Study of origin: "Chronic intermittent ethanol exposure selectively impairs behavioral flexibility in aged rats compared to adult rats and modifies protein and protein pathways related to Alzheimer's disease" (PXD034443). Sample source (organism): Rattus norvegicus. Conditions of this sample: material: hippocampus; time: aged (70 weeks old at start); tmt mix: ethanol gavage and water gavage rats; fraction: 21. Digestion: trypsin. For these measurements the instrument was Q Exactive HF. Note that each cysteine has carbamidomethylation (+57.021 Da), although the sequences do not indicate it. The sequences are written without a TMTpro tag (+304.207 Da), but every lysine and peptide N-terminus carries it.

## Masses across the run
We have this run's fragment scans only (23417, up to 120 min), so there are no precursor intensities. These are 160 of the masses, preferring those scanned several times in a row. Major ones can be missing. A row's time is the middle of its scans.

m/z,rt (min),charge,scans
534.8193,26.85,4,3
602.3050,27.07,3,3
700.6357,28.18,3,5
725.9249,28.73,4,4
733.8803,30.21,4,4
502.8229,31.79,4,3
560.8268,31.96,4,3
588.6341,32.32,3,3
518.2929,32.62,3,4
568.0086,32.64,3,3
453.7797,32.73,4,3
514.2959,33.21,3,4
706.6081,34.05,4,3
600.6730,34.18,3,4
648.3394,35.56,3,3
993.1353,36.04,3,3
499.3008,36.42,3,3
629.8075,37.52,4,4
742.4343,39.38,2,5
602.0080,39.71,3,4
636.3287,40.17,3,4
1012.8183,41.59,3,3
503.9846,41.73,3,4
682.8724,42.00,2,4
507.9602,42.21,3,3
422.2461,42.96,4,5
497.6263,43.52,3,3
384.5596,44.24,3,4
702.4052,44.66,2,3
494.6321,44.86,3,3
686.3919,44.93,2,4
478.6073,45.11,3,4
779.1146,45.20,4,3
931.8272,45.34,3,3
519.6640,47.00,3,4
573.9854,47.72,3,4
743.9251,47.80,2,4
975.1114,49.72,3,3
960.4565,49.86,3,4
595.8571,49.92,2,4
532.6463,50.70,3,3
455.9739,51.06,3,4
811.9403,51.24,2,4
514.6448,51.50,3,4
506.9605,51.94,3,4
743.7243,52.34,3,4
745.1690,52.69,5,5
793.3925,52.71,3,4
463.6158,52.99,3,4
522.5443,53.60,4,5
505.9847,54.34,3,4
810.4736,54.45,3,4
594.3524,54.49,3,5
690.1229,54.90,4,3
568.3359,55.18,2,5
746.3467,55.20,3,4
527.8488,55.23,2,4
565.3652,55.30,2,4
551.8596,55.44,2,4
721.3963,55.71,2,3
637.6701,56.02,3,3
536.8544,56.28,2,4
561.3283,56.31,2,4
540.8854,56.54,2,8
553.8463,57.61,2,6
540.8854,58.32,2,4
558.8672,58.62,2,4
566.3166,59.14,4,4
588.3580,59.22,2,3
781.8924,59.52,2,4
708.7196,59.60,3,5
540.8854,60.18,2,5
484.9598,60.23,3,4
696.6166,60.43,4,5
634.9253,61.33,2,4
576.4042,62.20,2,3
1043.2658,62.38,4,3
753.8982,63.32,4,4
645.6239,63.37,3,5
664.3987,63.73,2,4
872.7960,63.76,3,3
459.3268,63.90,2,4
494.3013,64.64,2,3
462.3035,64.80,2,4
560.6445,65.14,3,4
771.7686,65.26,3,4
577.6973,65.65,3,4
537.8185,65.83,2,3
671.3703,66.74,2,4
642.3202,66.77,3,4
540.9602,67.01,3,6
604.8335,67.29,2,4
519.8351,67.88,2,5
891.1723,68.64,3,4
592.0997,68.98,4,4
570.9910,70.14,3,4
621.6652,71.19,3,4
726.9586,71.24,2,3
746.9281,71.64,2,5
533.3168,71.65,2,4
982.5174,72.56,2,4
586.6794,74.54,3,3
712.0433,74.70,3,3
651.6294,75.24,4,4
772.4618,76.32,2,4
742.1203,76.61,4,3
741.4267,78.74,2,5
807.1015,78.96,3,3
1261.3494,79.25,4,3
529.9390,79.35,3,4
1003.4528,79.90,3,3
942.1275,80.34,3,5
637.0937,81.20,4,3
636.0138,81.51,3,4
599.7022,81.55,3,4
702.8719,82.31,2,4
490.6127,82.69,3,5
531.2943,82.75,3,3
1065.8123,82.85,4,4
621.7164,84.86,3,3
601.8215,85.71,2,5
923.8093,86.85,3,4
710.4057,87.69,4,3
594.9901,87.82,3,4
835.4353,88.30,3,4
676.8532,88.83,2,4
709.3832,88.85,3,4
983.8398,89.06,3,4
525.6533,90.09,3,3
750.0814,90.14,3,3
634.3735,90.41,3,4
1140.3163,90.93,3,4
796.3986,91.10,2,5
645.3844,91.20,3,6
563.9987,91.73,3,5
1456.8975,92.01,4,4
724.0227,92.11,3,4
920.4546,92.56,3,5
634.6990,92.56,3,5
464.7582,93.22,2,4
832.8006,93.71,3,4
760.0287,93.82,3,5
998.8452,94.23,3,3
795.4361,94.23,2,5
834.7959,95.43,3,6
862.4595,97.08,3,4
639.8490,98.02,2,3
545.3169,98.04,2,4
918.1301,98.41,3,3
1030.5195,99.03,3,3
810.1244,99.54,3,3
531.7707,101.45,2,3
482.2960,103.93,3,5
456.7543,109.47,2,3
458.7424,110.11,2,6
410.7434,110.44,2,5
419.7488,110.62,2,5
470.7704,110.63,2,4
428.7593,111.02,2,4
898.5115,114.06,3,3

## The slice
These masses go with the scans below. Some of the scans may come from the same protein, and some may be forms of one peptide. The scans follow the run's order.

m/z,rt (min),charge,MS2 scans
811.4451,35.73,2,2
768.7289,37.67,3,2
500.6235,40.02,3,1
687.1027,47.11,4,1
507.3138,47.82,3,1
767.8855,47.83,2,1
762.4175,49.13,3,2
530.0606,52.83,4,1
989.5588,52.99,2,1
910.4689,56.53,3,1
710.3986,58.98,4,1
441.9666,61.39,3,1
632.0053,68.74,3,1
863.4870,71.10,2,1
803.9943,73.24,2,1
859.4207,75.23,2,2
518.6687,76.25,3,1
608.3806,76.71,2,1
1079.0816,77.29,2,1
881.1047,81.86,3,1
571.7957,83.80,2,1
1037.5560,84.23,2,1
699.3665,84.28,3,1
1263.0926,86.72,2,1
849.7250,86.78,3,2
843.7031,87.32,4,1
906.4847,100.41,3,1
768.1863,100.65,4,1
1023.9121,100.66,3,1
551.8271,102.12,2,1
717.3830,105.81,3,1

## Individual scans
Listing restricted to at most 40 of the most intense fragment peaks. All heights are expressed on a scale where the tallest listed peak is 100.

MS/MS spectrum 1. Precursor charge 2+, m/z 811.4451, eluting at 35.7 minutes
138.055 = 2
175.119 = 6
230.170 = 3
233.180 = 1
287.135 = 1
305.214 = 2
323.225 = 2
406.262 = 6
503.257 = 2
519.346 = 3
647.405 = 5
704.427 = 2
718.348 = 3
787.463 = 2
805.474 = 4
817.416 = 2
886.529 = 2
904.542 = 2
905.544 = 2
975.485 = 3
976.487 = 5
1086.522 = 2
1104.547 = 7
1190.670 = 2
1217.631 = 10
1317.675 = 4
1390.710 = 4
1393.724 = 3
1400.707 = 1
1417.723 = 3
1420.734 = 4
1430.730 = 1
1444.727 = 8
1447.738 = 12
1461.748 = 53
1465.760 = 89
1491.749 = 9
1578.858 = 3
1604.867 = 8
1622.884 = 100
Annotated peaks:
y1 +R	175.119
y4 +AQE	503.257
y6 +SQ	718.348
y7 +V	817.416
y9 +GT	975.485
b1 +T	406.262
b2 +L	519.346
b3 +Q	647.405
b4 +G	704.427
b5 +T	805.474
b6 +V	904.542
b9 +SQA	1190.670
y2-17	287.135
y10-17	1086.522
b5-18	787.463
b6-18	886.529
intact tag	305.214
b6 M+1	905.544
Putative IDs: {"TLQGTVSQAQER": "probable"}
Protein: Rab GTPase-binding effector protein 2 (Rabep2, Q62835)

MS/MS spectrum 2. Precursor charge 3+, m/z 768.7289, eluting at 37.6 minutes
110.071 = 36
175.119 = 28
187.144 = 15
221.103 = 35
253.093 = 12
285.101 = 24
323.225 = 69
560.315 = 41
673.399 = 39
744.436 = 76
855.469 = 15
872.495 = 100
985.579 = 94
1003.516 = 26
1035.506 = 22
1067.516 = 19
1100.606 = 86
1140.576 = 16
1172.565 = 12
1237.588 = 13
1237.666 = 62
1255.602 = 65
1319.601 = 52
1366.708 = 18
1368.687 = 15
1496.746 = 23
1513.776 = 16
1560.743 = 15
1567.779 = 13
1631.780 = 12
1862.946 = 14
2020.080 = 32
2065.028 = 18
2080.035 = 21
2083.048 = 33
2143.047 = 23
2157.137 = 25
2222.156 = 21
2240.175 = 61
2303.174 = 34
Annotated peaks:
y1 +R	175.119
y5	560.315
y6 +L	673.399
y7 +A	744.436
y8 +Q	872.495
y9 +I	985.579
y10 +D	1100.606
y11 +H	1237.666
y12 +E	1366.708
y13 +F	1513.776
b6	1067.516
b8 +HD	1319.601
b10 +IQ	1560.743
b11 +A	1631.780
y8-17	855.469
y13-17	1496.746
b6-64	1003.516
b7-64	1140.576
b8-64	1255.602
b9-64	1368.687
b11-64	1567.779
int HD	253.093
imm. H	110.071
Putative IDs: {"M[Oxidation]HTTFEHDIQALGTQVR": "secure"}
Protein: Spectrin beta chain (Sptbn1, A6JQC5)

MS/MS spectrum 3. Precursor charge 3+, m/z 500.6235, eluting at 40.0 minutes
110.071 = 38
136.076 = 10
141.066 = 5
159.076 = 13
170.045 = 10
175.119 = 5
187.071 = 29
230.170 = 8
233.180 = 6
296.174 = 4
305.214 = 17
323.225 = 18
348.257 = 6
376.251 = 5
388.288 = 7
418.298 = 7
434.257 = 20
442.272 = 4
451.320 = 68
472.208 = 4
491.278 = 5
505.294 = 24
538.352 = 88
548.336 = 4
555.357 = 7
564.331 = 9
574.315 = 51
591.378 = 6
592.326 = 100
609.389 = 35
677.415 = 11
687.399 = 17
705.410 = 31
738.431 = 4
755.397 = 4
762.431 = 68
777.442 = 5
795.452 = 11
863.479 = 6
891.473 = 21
Annotated peaks:
y1 +K	451.320
y2 +S	538.352
y3 +A	609.389
y4 +E	738.431
y5 +G	795.452
b1 +E	434.257
b2 +A	505.294
b3 +S	592.326
b4 +L	705.410
b5 +G	762.431
b6 +E	891.473
y3-18	591.378
y5-18	777.442
b3-18	574.315
b4-18	687.399
a3	564.331
a4	677.415
a6	863.479
int AS-18	141.066
int AS	159.076
int GE	187.071
intact tag	305.214
Putative IDs: {"EASLGEASK": "secure"}
Protein: Spectrin beta chain (Sptbn1, A6JQC5)

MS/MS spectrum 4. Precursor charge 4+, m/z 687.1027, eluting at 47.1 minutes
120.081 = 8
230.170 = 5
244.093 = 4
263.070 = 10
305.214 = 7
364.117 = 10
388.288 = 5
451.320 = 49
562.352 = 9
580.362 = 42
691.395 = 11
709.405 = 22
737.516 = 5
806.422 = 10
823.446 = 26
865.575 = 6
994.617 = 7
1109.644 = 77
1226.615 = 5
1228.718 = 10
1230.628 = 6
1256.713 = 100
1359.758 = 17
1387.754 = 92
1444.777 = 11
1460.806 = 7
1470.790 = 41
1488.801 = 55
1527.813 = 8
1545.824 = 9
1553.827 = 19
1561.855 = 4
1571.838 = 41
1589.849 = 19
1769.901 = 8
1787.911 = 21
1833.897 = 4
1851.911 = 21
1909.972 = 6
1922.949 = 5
Annotated peaks:
y1 +K	451.320
y2 +E	580.362
y3 +E	709.405
y4 +N	823.446
b1 +K	737.516
b2 +Q	865.575
b3 +E	994.617
b4 +D	1109.644
b5 +F	1256.713
b6 +M	1387.754
b7 +T	1488.801
b8 +T	1589.849
b10 +M[Oxidation]D	1851.911
b11 +A	1922.949
y2-18	562.352
y3-18	691.395
y4-17	806.422
b7-18	1470.790
b8-18	1571.838
b10-64	1787.911
b10-18	1833.897
a5	1228.718
a6	1359.758
a7	1460.806
a8	1561.855
int NE	244.093
int M[Oxidation]D	263.070
int TM[Oxidation]D	364.117
imm. F	120.081
intact tag	305.214
Putative IDs: {"KQEDFMTTM[Oxidation]DANEEK": "secure"}
Protein: Spectrin beta chain (Sptbn1, A6JQC5)

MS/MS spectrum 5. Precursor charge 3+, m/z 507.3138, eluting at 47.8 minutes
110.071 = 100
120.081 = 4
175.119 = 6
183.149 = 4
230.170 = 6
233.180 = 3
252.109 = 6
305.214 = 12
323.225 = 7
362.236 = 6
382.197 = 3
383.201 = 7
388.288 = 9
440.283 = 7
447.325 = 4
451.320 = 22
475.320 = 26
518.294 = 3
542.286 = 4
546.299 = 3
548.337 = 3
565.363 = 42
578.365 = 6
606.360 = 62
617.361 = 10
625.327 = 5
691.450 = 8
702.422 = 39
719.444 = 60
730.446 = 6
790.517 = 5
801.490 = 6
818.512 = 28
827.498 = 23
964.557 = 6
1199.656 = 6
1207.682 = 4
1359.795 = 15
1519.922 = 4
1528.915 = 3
Annotated peaks:
y1 +K	451.320
y2 +N	565.363
y3 +H	702.422
y4 +V	801.490
b1 +G	362.236
b2 +L	475.320
b3 +M	606.360
b4 +L	719.444
b5 +V	818.512
y2-17	548.337
a2	447.325
a3	578.365
a4	691.450
a5	790.517
precursor	1519.922
int HN	252.109
imm. H	110.071
intact tag	305.214
Putative IDs: {"GLMLVHNK": "secure"}
Protein: Glucosamine-6-phosphate isomerase (Gnpda1, A0A8I6AB87)

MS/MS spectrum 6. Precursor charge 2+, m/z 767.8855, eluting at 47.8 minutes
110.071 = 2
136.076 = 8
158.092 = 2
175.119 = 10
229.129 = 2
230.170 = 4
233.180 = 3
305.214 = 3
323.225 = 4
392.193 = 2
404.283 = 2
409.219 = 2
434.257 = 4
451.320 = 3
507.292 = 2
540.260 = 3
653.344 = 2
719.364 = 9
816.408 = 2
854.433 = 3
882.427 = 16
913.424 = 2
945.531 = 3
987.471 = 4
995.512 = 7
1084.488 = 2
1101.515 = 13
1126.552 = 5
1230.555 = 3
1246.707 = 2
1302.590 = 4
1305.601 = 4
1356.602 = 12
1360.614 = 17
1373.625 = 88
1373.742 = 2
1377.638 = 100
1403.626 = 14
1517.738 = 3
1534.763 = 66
Annotated peaks:
y1 +R	175.119
y3 +YA	409.219
y4 +M	540.260
y5 +I	653.344
y6 +Y	816.408
y8 +GN	987.471
y9 +N	1101.515
b1 +E	434.257
b4 +NGN	719.364
b5 +Y	882.427
b6 +I	995.512
b7 +M	1126.552
y1-17	158.092
y2-17	229.129
y3-17	392.193
y7-17	913.424
y9-17	1084.488
a5	854.433
precursor	1534.763
imm. Y	136.076
intact tag	305.214
Putative IDs: {"ENGNYIMYAR": "secure"}
Protein: Disintegrin and metalloproteinase domain-containing protein 10 (Adam10, Q10743)

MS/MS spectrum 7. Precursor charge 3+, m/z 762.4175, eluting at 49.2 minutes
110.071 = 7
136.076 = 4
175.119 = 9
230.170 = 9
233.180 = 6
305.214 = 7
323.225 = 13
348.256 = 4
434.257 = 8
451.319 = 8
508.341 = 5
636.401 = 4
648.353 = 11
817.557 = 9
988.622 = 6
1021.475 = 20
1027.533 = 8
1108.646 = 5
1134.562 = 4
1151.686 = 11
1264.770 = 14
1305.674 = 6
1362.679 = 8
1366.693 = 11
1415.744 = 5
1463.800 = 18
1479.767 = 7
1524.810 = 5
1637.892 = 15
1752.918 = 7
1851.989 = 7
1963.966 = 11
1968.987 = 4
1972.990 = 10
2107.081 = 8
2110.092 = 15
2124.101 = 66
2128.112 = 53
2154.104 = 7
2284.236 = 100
Annotated peaks:
y1 +R	175.119
y4 +PIK	817.557
y6 +GN	988.622
y7 +Y	1151.686
y8 +I	1264.770
y12	1637.892
y13 +D	1752.918
y14 +V	1851.989
b1 +E	434.257
b3 +VD	648.353
b7	1021.475
b8 +I	1134.562
imm. Y	136.076
intact tag	305.214
Putative IDs: {"EVDSGNDIYGNPIKR": "secure"}
Protein: Metalloproteinase inhibitor 2 (Timp2, P30121)

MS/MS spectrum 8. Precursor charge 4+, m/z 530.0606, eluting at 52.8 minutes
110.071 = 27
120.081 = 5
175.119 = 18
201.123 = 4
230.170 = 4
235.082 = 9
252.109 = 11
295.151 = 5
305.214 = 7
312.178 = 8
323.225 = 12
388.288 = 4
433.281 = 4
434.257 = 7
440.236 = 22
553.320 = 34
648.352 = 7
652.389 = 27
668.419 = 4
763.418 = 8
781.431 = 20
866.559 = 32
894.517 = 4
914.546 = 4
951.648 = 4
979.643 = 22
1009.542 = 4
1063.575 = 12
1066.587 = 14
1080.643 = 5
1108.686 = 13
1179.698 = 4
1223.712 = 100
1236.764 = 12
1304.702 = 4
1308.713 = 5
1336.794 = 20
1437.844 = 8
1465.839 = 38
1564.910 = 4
Annotated peaks:
y1 +R	175.119
y2 +H	312.178
y3 +Q	440.236
y4 +I	553.320
y5 +V	652.389
y6 +E	781.431
y7 +L	894.517
y8 +D	1009.542
b1 +E	434.257
b2 +K	866.559
b3 +L	979.643
b4 +E	1108.686
b5 +D	1223.712
b6 +L	1336.794
b7 +E	1465.839
b8 +V	1564.910
y2-17	295.151
y6-18	763.418
a3	951.648
a7	1437.844
imm. H	110.071
intact tag	305.214
Putative IDs: {"EKLEDLEVIQHR": "secure"}
Protein: Spectrin beta chain (Sptbn1, A6JQC5)

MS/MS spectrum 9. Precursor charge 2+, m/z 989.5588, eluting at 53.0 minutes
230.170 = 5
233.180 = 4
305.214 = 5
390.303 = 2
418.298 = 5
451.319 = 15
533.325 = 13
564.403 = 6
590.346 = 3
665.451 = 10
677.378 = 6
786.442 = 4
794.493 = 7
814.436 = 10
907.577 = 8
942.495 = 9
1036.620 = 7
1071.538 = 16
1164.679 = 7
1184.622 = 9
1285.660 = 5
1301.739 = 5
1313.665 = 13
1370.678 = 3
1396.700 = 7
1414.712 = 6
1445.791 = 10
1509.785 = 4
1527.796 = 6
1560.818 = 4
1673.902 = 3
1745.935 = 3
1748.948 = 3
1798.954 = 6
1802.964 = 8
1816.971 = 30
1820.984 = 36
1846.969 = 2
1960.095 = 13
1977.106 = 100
Annotated peaks:
y1 +K	451.319
y2 +L	564.403
y3 +T	665.451
y4 +E	794.493
y5 +L	907.577
y6 +E	1036.620
y7 +Q	1164.679
y8 +H	1301.739
y10 +GS	1445.791
y11 +D	1560.818
b1 +L	418.298
b2 +D	533.325
b3 +G	590.346
b4 +S	677.378
b5 +H	814.436
b6 +Q	942.495
b7 +E	1071.538
b8 +L	1184.622
b9 +E	1313.665
b10 +T	1414.712
b11 +L	1527.796
b10-18	1396.700
b11-18	1509.785
a1	390.303
a5	786.442
intact tag	305.214
Putative IDs: {"LDGSHQELETLK": "secure"}
Protein: Outer kinetochore KNL1 complex subunit ZWINT (Zwint, Q8VIL3)

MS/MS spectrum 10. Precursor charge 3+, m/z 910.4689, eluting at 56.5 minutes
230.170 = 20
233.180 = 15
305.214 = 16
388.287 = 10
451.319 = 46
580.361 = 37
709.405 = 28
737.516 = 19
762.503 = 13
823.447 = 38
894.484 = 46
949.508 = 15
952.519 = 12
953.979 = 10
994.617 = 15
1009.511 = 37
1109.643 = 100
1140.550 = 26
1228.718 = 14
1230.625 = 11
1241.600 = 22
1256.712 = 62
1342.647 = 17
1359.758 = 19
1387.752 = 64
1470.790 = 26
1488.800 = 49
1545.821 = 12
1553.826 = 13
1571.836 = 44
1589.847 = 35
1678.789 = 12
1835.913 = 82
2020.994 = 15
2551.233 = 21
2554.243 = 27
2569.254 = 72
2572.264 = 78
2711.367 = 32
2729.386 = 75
Compared with scan 4, the neutral mass is about 16.00 Da lighter. The peaks in common include scan 4's b5, b6, b7, b8, y1, y2, y3 and y4. Moved by the same mass: scan 4's b10 to 1835.913.
Annotated peaks:
y1 +K	451.319
y2 +E	580.361
y3 +E	709.405
y4 +N	823.447
y5 +A	894.484
y6 +D	1009.511
y7 +M	1140.550
y8 +T	1241.600
y9 +T	1342.647
b1 +K	737.516
b3 +QE	994.617
b4 +D	1109.643
b5 +F	1256.712
b6 +M	1387.752
b7 +T	1488.800
b8 +T	1589.847
b10 +MD	1835.913
b11(2+) +A	953.979
b12 +N	2020.994
b7-18	1470.790
b8-18	1571.836
a5	1228.718
a6	1359.758
precursor	2729.386
intact tag	305.214
Putative IDs: {"KQEDFMTTMDANEEK": "secure"}
Protein: Spectrin beta chain (Sptbn1, A6JQC5)

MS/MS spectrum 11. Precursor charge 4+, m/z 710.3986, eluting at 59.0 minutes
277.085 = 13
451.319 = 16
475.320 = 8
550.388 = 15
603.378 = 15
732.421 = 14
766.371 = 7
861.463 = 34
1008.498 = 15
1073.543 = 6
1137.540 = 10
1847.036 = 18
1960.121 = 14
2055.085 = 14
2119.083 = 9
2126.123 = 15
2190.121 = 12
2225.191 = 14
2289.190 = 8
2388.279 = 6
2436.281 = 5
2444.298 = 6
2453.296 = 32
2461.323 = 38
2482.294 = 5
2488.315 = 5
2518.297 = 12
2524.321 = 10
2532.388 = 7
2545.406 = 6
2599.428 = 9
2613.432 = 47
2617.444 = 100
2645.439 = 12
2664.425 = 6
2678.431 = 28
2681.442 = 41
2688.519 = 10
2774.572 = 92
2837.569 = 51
Annotated peaks:
y1 +K	451.319
y2 +V	550.388
y11	1847.036
y12 +I	1960.121
b4	766.371
b13	2119.083
b14 +A	2190.121
b15 +V	2289.190
b13-64	2055.085
b14-64	2126.123
b15-64	2225.191
Putative IDs: {"EGM[Oxidation]QLISEKPETEAVVK plus a sodium ion in place of a proton (+21.982 Da), site not determined": "uncertain"}
Protein: Spectrin beta chain (Sptbn1, A6JQC5), if the peptide is right

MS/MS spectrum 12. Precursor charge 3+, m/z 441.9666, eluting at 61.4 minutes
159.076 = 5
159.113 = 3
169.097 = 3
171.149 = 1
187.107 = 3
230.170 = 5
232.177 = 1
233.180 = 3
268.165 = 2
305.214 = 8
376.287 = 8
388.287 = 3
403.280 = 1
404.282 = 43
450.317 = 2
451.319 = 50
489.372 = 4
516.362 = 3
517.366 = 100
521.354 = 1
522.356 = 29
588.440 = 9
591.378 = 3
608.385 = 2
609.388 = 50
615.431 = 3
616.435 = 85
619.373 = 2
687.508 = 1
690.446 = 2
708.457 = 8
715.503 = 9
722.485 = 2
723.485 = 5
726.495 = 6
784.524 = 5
Annotated peaks:
y1 +K	451.319
y2 +A	522.356
y3 +S	609.388
y4 +V	708.457
b1 +V	404.282
b2 +L	517.366
b3 +V	616.435
b4 +V	715.503
y3-18	591.378
y4-18	690.446
b5-18	784.524
a1	376.287
a2	489.372
a3	588.440
a4	687.508
int SA	159.076
int VS-28	159.113
int VS-18	169.097
int VS	187.107
intact tag	305.214
Putative IDs: {"VLVVSAK": "secure"}
Protein: BolA-like protein 2 (Bola2, D4A9P7)

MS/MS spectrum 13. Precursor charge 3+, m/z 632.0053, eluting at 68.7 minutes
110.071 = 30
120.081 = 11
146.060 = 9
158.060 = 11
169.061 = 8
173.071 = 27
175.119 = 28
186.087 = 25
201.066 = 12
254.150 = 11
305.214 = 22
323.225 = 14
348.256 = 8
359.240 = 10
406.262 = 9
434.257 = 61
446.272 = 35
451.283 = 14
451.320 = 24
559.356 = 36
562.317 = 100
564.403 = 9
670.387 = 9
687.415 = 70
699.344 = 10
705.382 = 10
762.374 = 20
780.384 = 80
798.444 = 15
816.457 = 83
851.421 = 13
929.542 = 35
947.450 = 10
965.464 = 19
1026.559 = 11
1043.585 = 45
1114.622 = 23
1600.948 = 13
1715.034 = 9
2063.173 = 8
Annotated peaks:
y1 +R	175.119
y3 +AI	359.240
y4 +S	446.272
y5 +L	559.356
y6 +Q	687.415
y7 +E	816.457
y8 +L	929.542
y9 +N	1043.585
y10 +A	1114.622
b1 +E	434.257
b2 +Q	562.317
b3 +W[Dioxidation]	780.384
b4 +A	851.421
b5 +N	965.464
y6-17	670.387
y7-18	798.444
y9-17	1026.559
b3-18	762.374
b5-18	947.450
a1	406.262
int AN	186.087
intact tag	305.214
Putative IDs: {"EQW[Dioxidation]ANLEQLSAIR": "probable"}
Protein: Spectrin beta chain (Sptbn1, A6JQC5)

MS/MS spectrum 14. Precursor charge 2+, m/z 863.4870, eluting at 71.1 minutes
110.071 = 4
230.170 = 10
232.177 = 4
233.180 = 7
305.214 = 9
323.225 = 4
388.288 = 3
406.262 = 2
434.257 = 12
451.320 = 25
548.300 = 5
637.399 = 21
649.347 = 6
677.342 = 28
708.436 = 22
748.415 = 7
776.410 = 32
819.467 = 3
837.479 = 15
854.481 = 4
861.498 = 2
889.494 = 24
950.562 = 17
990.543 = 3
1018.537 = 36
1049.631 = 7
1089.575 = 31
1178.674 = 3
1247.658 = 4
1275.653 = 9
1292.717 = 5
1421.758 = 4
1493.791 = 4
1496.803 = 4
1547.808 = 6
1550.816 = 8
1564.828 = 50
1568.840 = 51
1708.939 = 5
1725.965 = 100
Annotated peaks:
y1 +K	451.320
y2 +W	637.399
y3 +A	708.436
y4 +E	837.479
y5 +L	950.562
y6 +V	1049.631
y7 +E	1178.674
y8 +N	1292.717
b1 +E	434.257
b2 +N	548.300
b3 +E	677.342
b4 +V	776.410
b5 +L	889.494
b6 +E	1018.537
b7 +A	1089.575
b8 +W	1275.653
y4-18	819.467
a1	406.262
a3	649.347
a4	748.415
a5	861.498
a6	990.543
a8	1247.658
precursor-18(2+)	854.481
precursor	1725.965
intact tag	305.214
Putative IDs: {"ENEVLEAWK": "secure"}
Protein: Spectrin beta chain (Sptbn1, A6JQC5)

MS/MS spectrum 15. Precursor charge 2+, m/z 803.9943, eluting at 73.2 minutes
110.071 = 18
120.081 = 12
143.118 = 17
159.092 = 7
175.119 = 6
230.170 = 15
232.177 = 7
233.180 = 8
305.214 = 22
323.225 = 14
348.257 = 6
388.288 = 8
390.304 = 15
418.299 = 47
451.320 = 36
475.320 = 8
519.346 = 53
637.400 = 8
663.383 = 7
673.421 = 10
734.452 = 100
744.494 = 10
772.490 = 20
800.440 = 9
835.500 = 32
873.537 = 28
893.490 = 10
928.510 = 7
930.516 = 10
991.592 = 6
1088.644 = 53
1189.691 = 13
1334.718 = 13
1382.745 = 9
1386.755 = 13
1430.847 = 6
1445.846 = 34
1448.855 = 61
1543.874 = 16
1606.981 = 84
Annotated peaks:
y1 +K	451.320
y2 +W	637.400
y3 +P	734.452
y4 +T	835.500
y6 +GV	991.592
y7 +P	1088.644
y8 +T	1189.691
b1 +L	418.299
b2 +T	519.346
b4 +PG	673.421
b5 +V	772.490
b6 +T	873.537
a1	390.304
a5	744.494
precursor	1606.981
imm. W	159.092
intact tag	305.214
Putative IDs: {"LTPGVTPWK": "secure"}
Protein: Acid sphingomyelinase-like phosphodiesterase (Smpdl3b, Q4V7D9)

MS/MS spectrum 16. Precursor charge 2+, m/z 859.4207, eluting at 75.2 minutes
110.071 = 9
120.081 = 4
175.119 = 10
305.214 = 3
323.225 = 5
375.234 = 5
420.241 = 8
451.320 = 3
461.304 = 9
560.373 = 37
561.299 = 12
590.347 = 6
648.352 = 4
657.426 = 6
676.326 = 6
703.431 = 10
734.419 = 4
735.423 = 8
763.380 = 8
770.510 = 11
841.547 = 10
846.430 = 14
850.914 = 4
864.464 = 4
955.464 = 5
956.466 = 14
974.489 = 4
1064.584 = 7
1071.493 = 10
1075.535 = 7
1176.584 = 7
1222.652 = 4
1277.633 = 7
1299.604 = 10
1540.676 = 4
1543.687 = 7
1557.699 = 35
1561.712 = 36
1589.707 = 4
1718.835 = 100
Annotated peaks:
y1 +R	175.119
y3 +LS	375.234
y7	955.464
b1 +D	420.241
b3 +LD	648.352
b4 +D	763.380
precursor-17(2+)	850.914
imm. F	120.081
intact tag	305.214
Putative IDs: {"DLDDFQSW[Dioxidation]LSR": "uncertain"}
Protein: Spectrin beta chain (Sptbn1, A6JQC5), if the peptide is right

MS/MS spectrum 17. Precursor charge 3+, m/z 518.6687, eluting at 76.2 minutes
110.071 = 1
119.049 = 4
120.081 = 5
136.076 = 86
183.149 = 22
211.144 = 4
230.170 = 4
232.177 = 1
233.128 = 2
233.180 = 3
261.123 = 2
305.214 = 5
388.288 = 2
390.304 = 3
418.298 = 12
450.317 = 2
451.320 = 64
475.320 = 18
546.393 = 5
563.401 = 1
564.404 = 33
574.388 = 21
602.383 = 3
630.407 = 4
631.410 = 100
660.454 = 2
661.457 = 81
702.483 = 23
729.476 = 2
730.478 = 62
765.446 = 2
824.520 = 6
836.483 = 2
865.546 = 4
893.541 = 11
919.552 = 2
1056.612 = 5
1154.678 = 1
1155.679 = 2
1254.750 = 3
Annotated peaks:
y1 +K	451.320
y2 +I	564.404
y3 +P	661.457
y4 +Y	824.520
b1 +L	418.298
b2 +G	475.320
b3 +V	574.388
b4 +G	631.410
b5 +V	730.478
b6 +Y	893.541
a1	390.304
a3	546.393
a5	702.483
a6	865.546
int PI-28	183.149
int PI	211.144
int YP-28	233.128
int YP	261.123
imm. Y	136.076
intact tag	305.214
Putative IDs: {"LGVGVYPIK": "secure"}
Protein: Phosphatidylinositol transfer protein, membrane-associated 2 (Pitpnm2, A0A8I6AUE0)

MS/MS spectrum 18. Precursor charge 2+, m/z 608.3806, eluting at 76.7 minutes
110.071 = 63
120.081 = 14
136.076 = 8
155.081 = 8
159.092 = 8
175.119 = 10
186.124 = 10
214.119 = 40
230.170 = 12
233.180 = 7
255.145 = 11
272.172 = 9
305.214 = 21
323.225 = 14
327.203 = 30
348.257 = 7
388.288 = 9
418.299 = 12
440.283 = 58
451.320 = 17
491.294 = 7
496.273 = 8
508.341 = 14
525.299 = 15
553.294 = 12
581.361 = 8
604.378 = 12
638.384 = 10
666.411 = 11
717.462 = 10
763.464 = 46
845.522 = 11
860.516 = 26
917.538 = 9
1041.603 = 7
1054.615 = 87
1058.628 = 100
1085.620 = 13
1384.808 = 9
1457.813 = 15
Annotated peaks:
y1 +R	175.119
y2 +P	272.172
b1 +W	491.294
b2 +I	604.378
b3 +I	717.462
b4 +Q	845.522
y2-17	255.145
imm. W	159.092
intact tag	305.214
Putative IDs: {"WIIQVPR": "probable"}
Protein: AMP deaminase 3 (Ampd3, O09178)

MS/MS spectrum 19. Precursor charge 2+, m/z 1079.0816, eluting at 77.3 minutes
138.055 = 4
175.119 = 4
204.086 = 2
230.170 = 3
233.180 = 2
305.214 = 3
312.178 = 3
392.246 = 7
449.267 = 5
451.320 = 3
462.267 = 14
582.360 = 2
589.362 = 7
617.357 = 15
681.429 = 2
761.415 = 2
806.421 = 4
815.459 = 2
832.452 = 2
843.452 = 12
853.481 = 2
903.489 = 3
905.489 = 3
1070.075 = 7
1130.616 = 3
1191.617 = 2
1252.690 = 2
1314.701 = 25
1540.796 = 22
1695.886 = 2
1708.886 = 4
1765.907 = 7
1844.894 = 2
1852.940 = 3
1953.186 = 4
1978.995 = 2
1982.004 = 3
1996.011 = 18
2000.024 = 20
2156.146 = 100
Annotated peaks:
y1 +R	175.119
y4 +SSL	462.267
y7 +ALD	761.415
y8 +A	832.452
y9 +A	903.489
y12 +GGL	1130.616
y14 +PS	1314.701
y16 +PE	1540.796
y17(2+) +A	806.421
y18 +P	1708.886
y19 +G	1765.907
b1 +S	392.246
b2 +G	449.267
b4 +PA	617.357
b6 +PE	843.452
b16	1695.886
a4	589.362
a6	815.459
precursor-18(2+)	1070.075
intact tag	305.214
Putative IDs: {"SGPAPEPSGGLAAALDSSLR": "secure"}
Protein: Tetratricopeptide repeat domain 9B (Ttc9b, D3ZTK0)

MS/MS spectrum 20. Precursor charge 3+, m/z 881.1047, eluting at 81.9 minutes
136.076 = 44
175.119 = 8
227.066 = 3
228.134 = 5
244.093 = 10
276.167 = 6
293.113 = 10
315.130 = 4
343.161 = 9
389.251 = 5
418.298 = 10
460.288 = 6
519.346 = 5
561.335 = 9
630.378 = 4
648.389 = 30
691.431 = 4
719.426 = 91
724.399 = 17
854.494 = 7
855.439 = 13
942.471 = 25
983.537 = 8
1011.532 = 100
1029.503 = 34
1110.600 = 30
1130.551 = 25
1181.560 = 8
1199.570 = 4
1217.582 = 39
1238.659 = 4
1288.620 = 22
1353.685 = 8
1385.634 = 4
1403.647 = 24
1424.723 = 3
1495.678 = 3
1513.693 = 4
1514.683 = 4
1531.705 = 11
Annotated peaks:
y1 +R	175.119
y2 +T	276.167
y3 +L	389.251
y4 +A	460.288
y5 +T	561.335
y6 +Y	724.399
y7 +M	855.439
y8 +S	942.471
y9 +S	1029.503
y10 +T	1130.551
y11 +S	1217.582
y12 +A	1288.620
y13 +D	1403.647
y14 +Q	1531.705
b1 +L	418.298
b2 +T	519.346
b3 +E	648.389
b4 +A	719.426
b6 +YE	1011.532
b7 +V	1110.600
b8 +Q	1238.659
b9 +D	1353.685
b10 +A	1424.723
y11-18	1199.570
y13-18	1385.634
y14-18	1513.693
y14-17	1514.683
b3-18	630.378
a4	691.431
a6	983.537
int VQ	228.134
int QD	244.093
int YE	293.113
int QDA	315.130
int VQD	343.161
imm. Y	136.076
Putative IDs: {"LTEAYEVQDASTSSMYTALTR": "secure"}
Protein: Acid sphingomyelinase-like phosphodiesterase (Smpdl3b, Q4V7D9)

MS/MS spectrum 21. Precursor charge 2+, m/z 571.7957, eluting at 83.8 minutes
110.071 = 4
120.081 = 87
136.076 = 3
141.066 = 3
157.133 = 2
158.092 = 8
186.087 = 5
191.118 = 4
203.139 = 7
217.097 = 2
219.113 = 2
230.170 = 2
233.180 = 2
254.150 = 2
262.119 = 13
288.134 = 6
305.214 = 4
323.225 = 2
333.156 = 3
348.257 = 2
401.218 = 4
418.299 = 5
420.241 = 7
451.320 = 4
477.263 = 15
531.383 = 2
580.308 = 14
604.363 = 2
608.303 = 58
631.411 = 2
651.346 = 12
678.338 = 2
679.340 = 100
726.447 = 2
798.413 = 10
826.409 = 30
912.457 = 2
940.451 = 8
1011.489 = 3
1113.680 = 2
Annotated peaks:
y2 +AL	203.139
b1 +D	420.241
b2 +G	477.263
b3 +M	608.303
b4 +A	679.340
b5 +F	826.409
b6 +N	940.451
b7 +A	1011.489
a3	580.308
a4	651.346
a5	798.413
a6	912.457
int NA-28	158.092
int NA	186.087
int AF-28	191.118
int AF	219.113
int FN	262.119
int AFN	333.156
imm. F	120.081
intact tag	305.214
Putative IDs: {"DGMAFNAL": "secure"}
Protein: Spectrin beta chain (Sptbn1, A6JQC5)

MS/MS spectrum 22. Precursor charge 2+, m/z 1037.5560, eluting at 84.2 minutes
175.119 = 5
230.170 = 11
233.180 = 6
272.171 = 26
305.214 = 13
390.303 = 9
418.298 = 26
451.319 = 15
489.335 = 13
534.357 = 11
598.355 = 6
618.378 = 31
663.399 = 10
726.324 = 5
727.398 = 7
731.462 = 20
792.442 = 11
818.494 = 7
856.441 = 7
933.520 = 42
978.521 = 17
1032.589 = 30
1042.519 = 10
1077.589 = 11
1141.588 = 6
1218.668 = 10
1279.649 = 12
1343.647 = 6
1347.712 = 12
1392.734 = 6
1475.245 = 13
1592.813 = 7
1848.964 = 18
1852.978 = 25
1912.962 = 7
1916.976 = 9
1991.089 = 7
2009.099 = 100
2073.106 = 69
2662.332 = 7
Annotated peaks:
y1 +K	451.319
y2 +M[Oxidation]	598.355
y3 +E	727.398
y4 +E	856.441
y5 +W	1042.519
y6 +V	1141.588
y8 +SD	1343.647
b1 +L	418.298
b2 +A	489.335
b3 +E	618.378
b4 +I	731.462
b5 +S	818.494
b6 +D	933.520
b7 +V	1032.589
b8 +W	1218.668
b9 +E	1347.712
y2-64	534.357
y3-64	663.399
y4-64	792.442
y5-64	978.521
y6-64	1077.589
y8-64	1279.649
y9-64	1392.734
y11-64	1592.813
a1	390.303
intact tag	305.214
Putative IDs: {"LAEISDVWEEM[Oxidation]K": "secure"}
Protein: Spectrin beta chain (Sptbn1, A6JQC5)

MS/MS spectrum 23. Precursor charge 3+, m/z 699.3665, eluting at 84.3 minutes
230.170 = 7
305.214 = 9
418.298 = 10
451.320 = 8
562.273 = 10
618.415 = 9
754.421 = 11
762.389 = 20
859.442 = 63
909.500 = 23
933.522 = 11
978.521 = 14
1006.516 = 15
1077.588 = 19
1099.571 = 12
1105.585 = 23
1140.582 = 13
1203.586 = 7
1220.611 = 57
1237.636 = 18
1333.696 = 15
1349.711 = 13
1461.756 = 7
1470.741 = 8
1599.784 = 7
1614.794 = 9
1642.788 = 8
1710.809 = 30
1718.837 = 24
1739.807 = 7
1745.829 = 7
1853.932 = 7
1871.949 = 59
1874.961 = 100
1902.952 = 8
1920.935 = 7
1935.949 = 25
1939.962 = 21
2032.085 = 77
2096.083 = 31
Annotated peaks: none
Putative IDs: unassigned

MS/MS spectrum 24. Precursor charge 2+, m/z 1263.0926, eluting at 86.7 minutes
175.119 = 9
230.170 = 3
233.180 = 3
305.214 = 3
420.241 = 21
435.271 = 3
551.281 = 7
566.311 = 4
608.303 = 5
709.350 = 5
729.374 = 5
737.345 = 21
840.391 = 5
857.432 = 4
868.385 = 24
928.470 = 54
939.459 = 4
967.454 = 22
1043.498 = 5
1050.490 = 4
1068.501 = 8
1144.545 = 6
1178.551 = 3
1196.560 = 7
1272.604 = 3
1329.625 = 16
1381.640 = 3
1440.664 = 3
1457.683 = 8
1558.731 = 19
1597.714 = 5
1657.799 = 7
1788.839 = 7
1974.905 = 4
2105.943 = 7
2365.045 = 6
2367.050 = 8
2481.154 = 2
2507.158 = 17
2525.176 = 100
Annotated peaks:
y1 +R	175.119
y3 +FL	435.271
y4 +M	566.311
y5 +Y	729.374
y6 +Q	857.432
y7 +A	928.470
y8 +D	1043.498
y9 +T	1144.545
y10 +Q	1272.604
y11 +G	1329.625
y12 +Q	1457.683
y13 +T	1558.731
y14 +V	1657.799
y15 +M	1788.839
y17 +GE	1974.905
y18 +M	2105.943
b1 +D	420.241
b2 +M	551.281
b3 +G	608.303
b4 +E	737.345
b5 +M	868.385
b6 +V	967.454
b7 +T	1068.501
b8 +Q	1196.560
b10 +GQ	1381.640
b12 +TD	1597.714
y12-17	1440.664
b7-18	1050.490
b8-18	1178.551
a4	709.350
a5	840.391
a6	939.459
precursor	2525.176
intact tag	305.214
Putative IDs: {"DMGEMVTQGQTDAQYMFLR": "secure"}
Protein: Spectrin beta chain (Sptbn1, A6JQC5)

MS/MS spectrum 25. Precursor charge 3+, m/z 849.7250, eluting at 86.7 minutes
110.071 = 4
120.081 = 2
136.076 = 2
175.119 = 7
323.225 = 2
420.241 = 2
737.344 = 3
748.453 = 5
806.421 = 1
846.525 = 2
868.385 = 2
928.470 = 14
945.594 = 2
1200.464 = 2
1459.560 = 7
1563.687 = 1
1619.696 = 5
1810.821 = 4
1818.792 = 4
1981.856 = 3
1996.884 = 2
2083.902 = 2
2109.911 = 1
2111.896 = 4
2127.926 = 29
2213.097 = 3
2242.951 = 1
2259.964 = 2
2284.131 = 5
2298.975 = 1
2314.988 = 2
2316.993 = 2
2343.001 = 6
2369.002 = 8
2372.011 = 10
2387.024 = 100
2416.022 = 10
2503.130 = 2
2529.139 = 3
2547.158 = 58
Annotated peaks: none
Putative IDs: no confident match

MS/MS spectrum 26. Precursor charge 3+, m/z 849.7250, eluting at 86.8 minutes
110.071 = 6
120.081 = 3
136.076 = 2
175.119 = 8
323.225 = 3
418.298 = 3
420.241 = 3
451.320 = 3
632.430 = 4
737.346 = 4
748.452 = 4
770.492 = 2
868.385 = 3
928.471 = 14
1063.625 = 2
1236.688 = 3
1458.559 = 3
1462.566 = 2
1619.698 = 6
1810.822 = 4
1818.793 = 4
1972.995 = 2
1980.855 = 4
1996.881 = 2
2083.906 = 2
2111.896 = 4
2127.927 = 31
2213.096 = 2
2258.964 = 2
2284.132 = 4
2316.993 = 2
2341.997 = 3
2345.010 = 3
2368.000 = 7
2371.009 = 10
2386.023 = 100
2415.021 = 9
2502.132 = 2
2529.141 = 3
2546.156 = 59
Annotated peaks:
y1 +R	175.119
y7	928.471
y15	1810.822
y17 +GE	1996.881
y18 +M	2127.927
b1 +D	420.241
b4 +MGE	737.346
b5 +M	868.385
b12	1619.698
b14 +AQ	1818.793
imm. F	120.081
imm. Y	136.076
Putative IDs: {"DMGEMVTQGQTDAQYMFLR plus a sodium ion in place of a proton (+21.982 Da), site not determined": "uncertain"}
Protein: Spectrin beta chain (Sptbn1, A6JQC5), if the peptide is right

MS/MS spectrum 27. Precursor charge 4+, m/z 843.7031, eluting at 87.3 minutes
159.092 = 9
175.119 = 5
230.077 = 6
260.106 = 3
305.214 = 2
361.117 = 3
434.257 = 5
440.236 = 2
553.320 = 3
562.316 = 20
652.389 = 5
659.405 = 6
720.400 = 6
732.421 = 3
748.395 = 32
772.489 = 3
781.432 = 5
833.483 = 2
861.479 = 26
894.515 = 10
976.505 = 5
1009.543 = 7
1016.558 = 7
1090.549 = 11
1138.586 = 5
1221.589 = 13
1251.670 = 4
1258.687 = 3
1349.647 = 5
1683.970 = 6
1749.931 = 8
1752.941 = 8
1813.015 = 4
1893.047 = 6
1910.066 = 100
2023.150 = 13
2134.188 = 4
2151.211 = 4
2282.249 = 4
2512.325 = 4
Relative to scan 8, the neutral mass is about 1254.57 Da heavier. The peaks in common include scan 8's b1, y1, y3, y4, y5, y6, y7 and y8.
Annotated peaks:
y1 +R	175.119
y3 +QH	440.236
y4 +I	553.320
y5 +V	652.389
y6 +E	781.432
y7 +L	894.515
y8 +D	1009.543
y9 +E	1138.586
y10 +L	1251.670
y11 +K	1683.970
y12 +E	1813.015
y13 +P	1910.066
y14 +I	2023.150
y15 +Q	2151.211
y16 +M	2282.249
b1 +E	434.257
b2 +Q	562.316
b3 +W	748.395
b4 +L	861.479
b5 +N[Deamidated]	976.505
b6 +N	1090.549
b7 +M	1221.589
b8 +Q	1349.647
y11-18(2+)	833.483
y13-17	1893.047
y15-17	2134.188
a3	720.400
int N[Deamidated]N	230.077
int MQ	260.106
int N[Deamidated]NM	361.117
int PEK	659.405
int IPEK	772.489
int PEKLED	1016.558
imm. W	159.092
intact tag	305.214
Putative IDs: {"EQWLN[Deamidated]NMQIPEKLEDLEVIQHR": "probable", "EQWLNN[Deamidated]MQIPEKLEDLEVIQHR": "outside chance"}
These differ only in where the modification sits.
Protein: Spectrin beta chain (Sptbn1, A6JQC5)

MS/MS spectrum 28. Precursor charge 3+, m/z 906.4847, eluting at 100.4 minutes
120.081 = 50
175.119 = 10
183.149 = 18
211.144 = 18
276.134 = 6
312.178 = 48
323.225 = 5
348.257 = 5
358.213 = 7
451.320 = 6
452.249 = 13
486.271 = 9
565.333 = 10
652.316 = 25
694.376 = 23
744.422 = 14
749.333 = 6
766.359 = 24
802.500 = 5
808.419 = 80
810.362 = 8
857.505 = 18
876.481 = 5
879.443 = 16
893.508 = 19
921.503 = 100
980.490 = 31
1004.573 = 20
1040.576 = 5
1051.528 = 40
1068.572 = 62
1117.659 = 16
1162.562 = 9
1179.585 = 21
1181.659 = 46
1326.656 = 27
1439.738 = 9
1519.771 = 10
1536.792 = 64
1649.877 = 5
Annotated peaks:
y1 +R	175.119
y2 +H	312.178
y5 +PQD	652.316
y6 +N	766.359
y7 +I	879.443
y8 +T	980.490
y9 +A	1051.528
y10 +Q	1179.585
y11 +F	1326.656
y12 +L	1439.738
y13 +P	1536.792
y14 +L	1649.877
b1 +M[Oxidation]	452.249
b2 +L	565.333
b3 +E	694.376
b4 +N	808.419
b5 +I	921.503
b6 +F	1068.572
b7 +L	1181.659
y6-17	749.333
y10-17	1162.562
y13-17	1519.771
b4-64	744.422
b5-64	857.505
b6-64	1004.573
b7-64	1117.659
a5	893.508
a6	1040.576
int LP-28	183.149
int LP	211.144
int FQ	276.134
int FLP	358.213
int PLFQ	486.271
imm. F	120.081
Putative IDs: {"M[Oxidation]LENIFLPLFQATINPQDHR": "secure"}
Protein: AMP deaminase 3 (Ampd3, O09178)

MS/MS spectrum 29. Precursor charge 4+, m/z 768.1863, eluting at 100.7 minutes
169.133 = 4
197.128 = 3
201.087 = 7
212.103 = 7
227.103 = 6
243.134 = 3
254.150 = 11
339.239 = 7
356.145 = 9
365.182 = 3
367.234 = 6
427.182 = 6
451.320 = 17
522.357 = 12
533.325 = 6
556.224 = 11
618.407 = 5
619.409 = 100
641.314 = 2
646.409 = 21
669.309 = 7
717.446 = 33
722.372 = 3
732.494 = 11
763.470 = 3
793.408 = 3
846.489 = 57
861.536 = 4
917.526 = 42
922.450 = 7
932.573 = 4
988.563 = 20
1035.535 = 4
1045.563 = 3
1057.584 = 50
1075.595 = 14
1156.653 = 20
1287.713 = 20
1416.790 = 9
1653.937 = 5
Annotated peaks:
y1 +K	451.320
y2 +A	522.357
y3 +P	619.409
y4 +L	732.494
y5 +E	861.536
y6 +A	932.573
y9 +PEE	1287.713
y13	1653.937
b2 +EV	533.325
b3 +L	646.409
b4 +A	717.446
b5 +E	846.489
b6 +A	917.526
b7 +A	988.563
b8 +S	1075.595
b11 +VLE	1416.790
b8-18	1057.584
b9-18	1156.653
int PV-28	169.133
int PV	197.128
int AE	201.087
int EP	227.103
int LE	243.134
int PVG	254.150
int PEE	356.145
int PVGL	367.234
int PEEA	427.182
int PEEAE	556.224
int PEEAEL	669.309
Putative IDs: {"EVLAEAASVLEPVGLPEEAELPAK": "secure"}
Protein: Outer kinetochore KNL1 complex subunit ZWINT (Zwint, Q8VIL3)

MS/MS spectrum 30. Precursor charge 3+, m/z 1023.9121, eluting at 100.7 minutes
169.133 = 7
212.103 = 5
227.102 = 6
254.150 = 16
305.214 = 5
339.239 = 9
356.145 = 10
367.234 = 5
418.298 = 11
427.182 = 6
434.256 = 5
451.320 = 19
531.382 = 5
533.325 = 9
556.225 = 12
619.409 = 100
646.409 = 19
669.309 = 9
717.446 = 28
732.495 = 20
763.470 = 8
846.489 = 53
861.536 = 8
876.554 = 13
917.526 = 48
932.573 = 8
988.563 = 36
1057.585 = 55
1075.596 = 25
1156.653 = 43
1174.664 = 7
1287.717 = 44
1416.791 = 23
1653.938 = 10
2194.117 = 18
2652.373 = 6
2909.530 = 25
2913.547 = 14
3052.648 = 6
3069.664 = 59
The same neutral mass as scan 29, in a different charge state and at about the same time. Recurring here: scan 29's b11, y1, y3, y4, y5, y6, y9 and y13.
Annotated peaks:
y1 +K	451.320
y3 +PA	619.409
y4 +L	732.495
y5 +E	861.536
y6 +A	932.573
y9 +PEE	1287.717
y13	1653.938
b1 +E	434.256
b2 +V	533.325
b3 +L	646.409
b4 +A	717.446
b5 +E	846.489
b6 +A	917.526
b7 +A	988.563
b8 +S	1075.596
b9 +V	1174.664
b11 +LE	1416.791
b8-18	1057.585
b9-18	1156.653
int EP	227.102
int PVG	254.150
int PEE	356.145
int PVGL	367.234
int PEEA	427.182
int PEEAE	556.225
int PEEAEL	669.309
intact tag	305.214
Putative IDs: {"EVLAEAASVLEPVGLPEEAELPAK": "secure"}
Protein: Outer kinetochore KNL1 complex subunit ZWINT (Zwint, Q8VIL3)

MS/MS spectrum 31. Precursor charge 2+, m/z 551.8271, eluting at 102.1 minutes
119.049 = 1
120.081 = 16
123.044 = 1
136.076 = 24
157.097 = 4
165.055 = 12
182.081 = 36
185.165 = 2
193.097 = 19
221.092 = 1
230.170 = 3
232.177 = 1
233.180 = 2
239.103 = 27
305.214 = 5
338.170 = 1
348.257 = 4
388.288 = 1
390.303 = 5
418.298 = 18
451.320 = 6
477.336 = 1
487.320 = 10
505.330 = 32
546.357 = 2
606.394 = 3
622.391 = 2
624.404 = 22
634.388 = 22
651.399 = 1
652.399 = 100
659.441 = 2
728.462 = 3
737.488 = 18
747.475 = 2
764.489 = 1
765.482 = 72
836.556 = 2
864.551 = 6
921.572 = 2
Annotated peaks:
y1 +Y	182.081
y2 +G	239.103
y3 +V	338.170
b1 +L	418.298
b2 +S	505.330
b3 +F	652.399
b4 +L	765.482
b5 +V	864.551
b6 +G	921.572
y2-18	221.092
b2-18	487.320
b3-18	634.388
b4-18	747.475
a1	390.303
a2	477.336
a3	624.404
a4	737.488
a5	836.556
int VG	157.097
imm. F	120.081
imm. Y	136.076
intact tag	305.214
Putative IDs: {"LSFLVGY": "secure"}
Protein: Glutamine--tRNA ligase (Qars1, Q66H61)

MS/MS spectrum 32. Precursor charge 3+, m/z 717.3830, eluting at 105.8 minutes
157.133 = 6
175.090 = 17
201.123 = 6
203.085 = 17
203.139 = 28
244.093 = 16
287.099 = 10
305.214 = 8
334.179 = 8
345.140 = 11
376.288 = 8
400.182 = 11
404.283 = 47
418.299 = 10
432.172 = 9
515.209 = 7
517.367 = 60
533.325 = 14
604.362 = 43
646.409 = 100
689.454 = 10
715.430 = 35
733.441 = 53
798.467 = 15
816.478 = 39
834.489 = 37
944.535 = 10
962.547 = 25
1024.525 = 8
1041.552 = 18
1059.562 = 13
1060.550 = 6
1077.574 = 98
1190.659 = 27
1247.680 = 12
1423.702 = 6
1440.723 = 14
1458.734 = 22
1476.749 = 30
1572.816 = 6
Annotated peaks:
y2 +AL	203.139
y3 +M	334.179
b1 +V	404.283
b2 +I	517.367
b3 +E	646.409
b4 +S	733.441
b5 +T	834.489
b6 +Q	962.547
b7 +D	1077.574
b8 +L	1190.659
b9 +G	1247.680
b11 +ND	1476.749
b4-18	715.430
b5-18	816.478
b6-18	944.535
b7-18	1059.562
b7-17	1060.550
b11-18	1458.734
b12-17	1572.816
a1	376.288
int MA-28	175.090
int MA	203.085
int QD	244.093
int GND	287.099
int TQD	345.140
int DLGN	400.182
int STQD	432.172
intact tag	305.214
Putative IDs: {"VIESTQDLGNDLAGVMAL": "secure"}
Protein: Spectrin beta chain (Sptbn1, A6JQC5)

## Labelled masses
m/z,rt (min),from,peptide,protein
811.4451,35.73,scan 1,TLQGTVSQAQER,Rabep2
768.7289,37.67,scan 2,M[Oxidation]HTTFEHDIQALGTQVR,Sptbn1
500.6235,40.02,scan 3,EASLGEASK,Sptbn1
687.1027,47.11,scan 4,KQEDFMTTM[Oxidation]DANEEK,Sptbn1
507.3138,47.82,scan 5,GLMLVHNK,Gnpda1
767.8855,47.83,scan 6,ENGNYIMYAR,Adam10
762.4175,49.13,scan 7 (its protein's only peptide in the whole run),EVDSGNDIYGNPIKR,Timp2 (rests on one peptide)
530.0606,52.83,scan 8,EKLEDLEVIQHR,Sptbn1
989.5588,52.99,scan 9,LDGSHQELETLK,Zwint
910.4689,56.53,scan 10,KQEDFMTTMDANEEK,Sptbn1
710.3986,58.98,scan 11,EGM[Oxidation]QLISEKPETEAVVK with a sodium ion in place of a proton (+21.982 Da); the site is not settled (only a guess),"Sptbn1, if the peptide is right"
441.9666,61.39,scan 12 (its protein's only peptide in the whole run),VLVVSAK,Bola2 (rests on one peptide)
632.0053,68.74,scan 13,EQW[Dioxidation]ANLEQLSAIR,Sptbn1
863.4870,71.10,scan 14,ENEVLEAWK,Sptbn1
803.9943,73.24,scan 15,LTPGVTPWK,Smpdl3b
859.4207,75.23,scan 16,DLDDFQSW[Dioxidation]LSR (only a guess),"Sptbn1, if the peptide is right"
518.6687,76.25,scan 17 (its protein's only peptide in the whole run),LGVGVYPIK,Pitpnm2 (rests on one peptide)
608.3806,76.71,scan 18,WIIQVPR,Ampd3
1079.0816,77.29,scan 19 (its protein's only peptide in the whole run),SGPAPEPSGGLAAALDSSLR,Ttc9b (rests on one peptide)
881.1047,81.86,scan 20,LTEAYEVQDASTSSMYTALTR,Smpdl3b
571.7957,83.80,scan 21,DGMAFNAL,Sptbn1
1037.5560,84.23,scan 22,LAEISDVWEEM[Oxidation]K,Sptbn1
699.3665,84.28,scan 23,unknown,-
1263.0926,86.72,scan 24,DMGEMVTQGQTDAQYMFLR,Sptbn1
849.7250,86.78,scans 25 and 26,DMGEMVTQGQTDAQYMFLR + a sodium ion in place of a proton (+21.982 Da) (site open) (only a guess),"Sptbn1, if the peptide is right"
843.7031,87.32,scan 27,EQWLN[Deamidated]NMQIPEKLEDLEVIQHR (site uncertain),Sptbn1
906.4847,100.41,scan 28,M[Oxidation]LENIFLPLFQATINPQDHR,Ampd3
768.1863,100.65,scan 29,EVLAEAASVLEPVGLPEEAELPAK,Zwint
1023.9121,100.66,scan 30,EVLAEAASVLEPVGLPEEAELPAK,Zwint
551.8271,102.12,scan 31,LSFLVGY,Qars1
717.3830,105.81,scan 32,VIESTQDLGNDLAGVMAL,Sptbn1

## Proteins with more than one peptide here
- Scans 2, 3, 4, 8, 10, 13, 14, 21, 22, 24, 27 and 32: 11 peptides of Spectrin beta chain (Sptbn1, A6JQC5). These scans cover residues 204-211, 724-736, 869-890, 977-994, 1037-1048, 1055-1063, 1123-1141, 1210-1224, 1845-1861 and 1886-1894 of its 2363 residues. Scans 11, 16 and 26 may belong here too.
- Scans 9, 29 and 30: 2 peptides of Outer kinetochore KNL1 complex subunit ZWINT (Zwint, Q8VIL3). These scans cover residues 35-58 and 206-217 of its 266 residues.
- Scans 15 and 20: 2 peptides of Acid sphingomyelinase-like phosphodiesterase (Smpdl3b, Q4V7D9). These scans cover residues 299-307 and 361-381 of its 456 residues.
- Scans 18 and 28: 2 peptides of AMP deaminase 3 (Ampd3, O09178). These scans cover residues 467-473 and 490-509 of its 765 residues.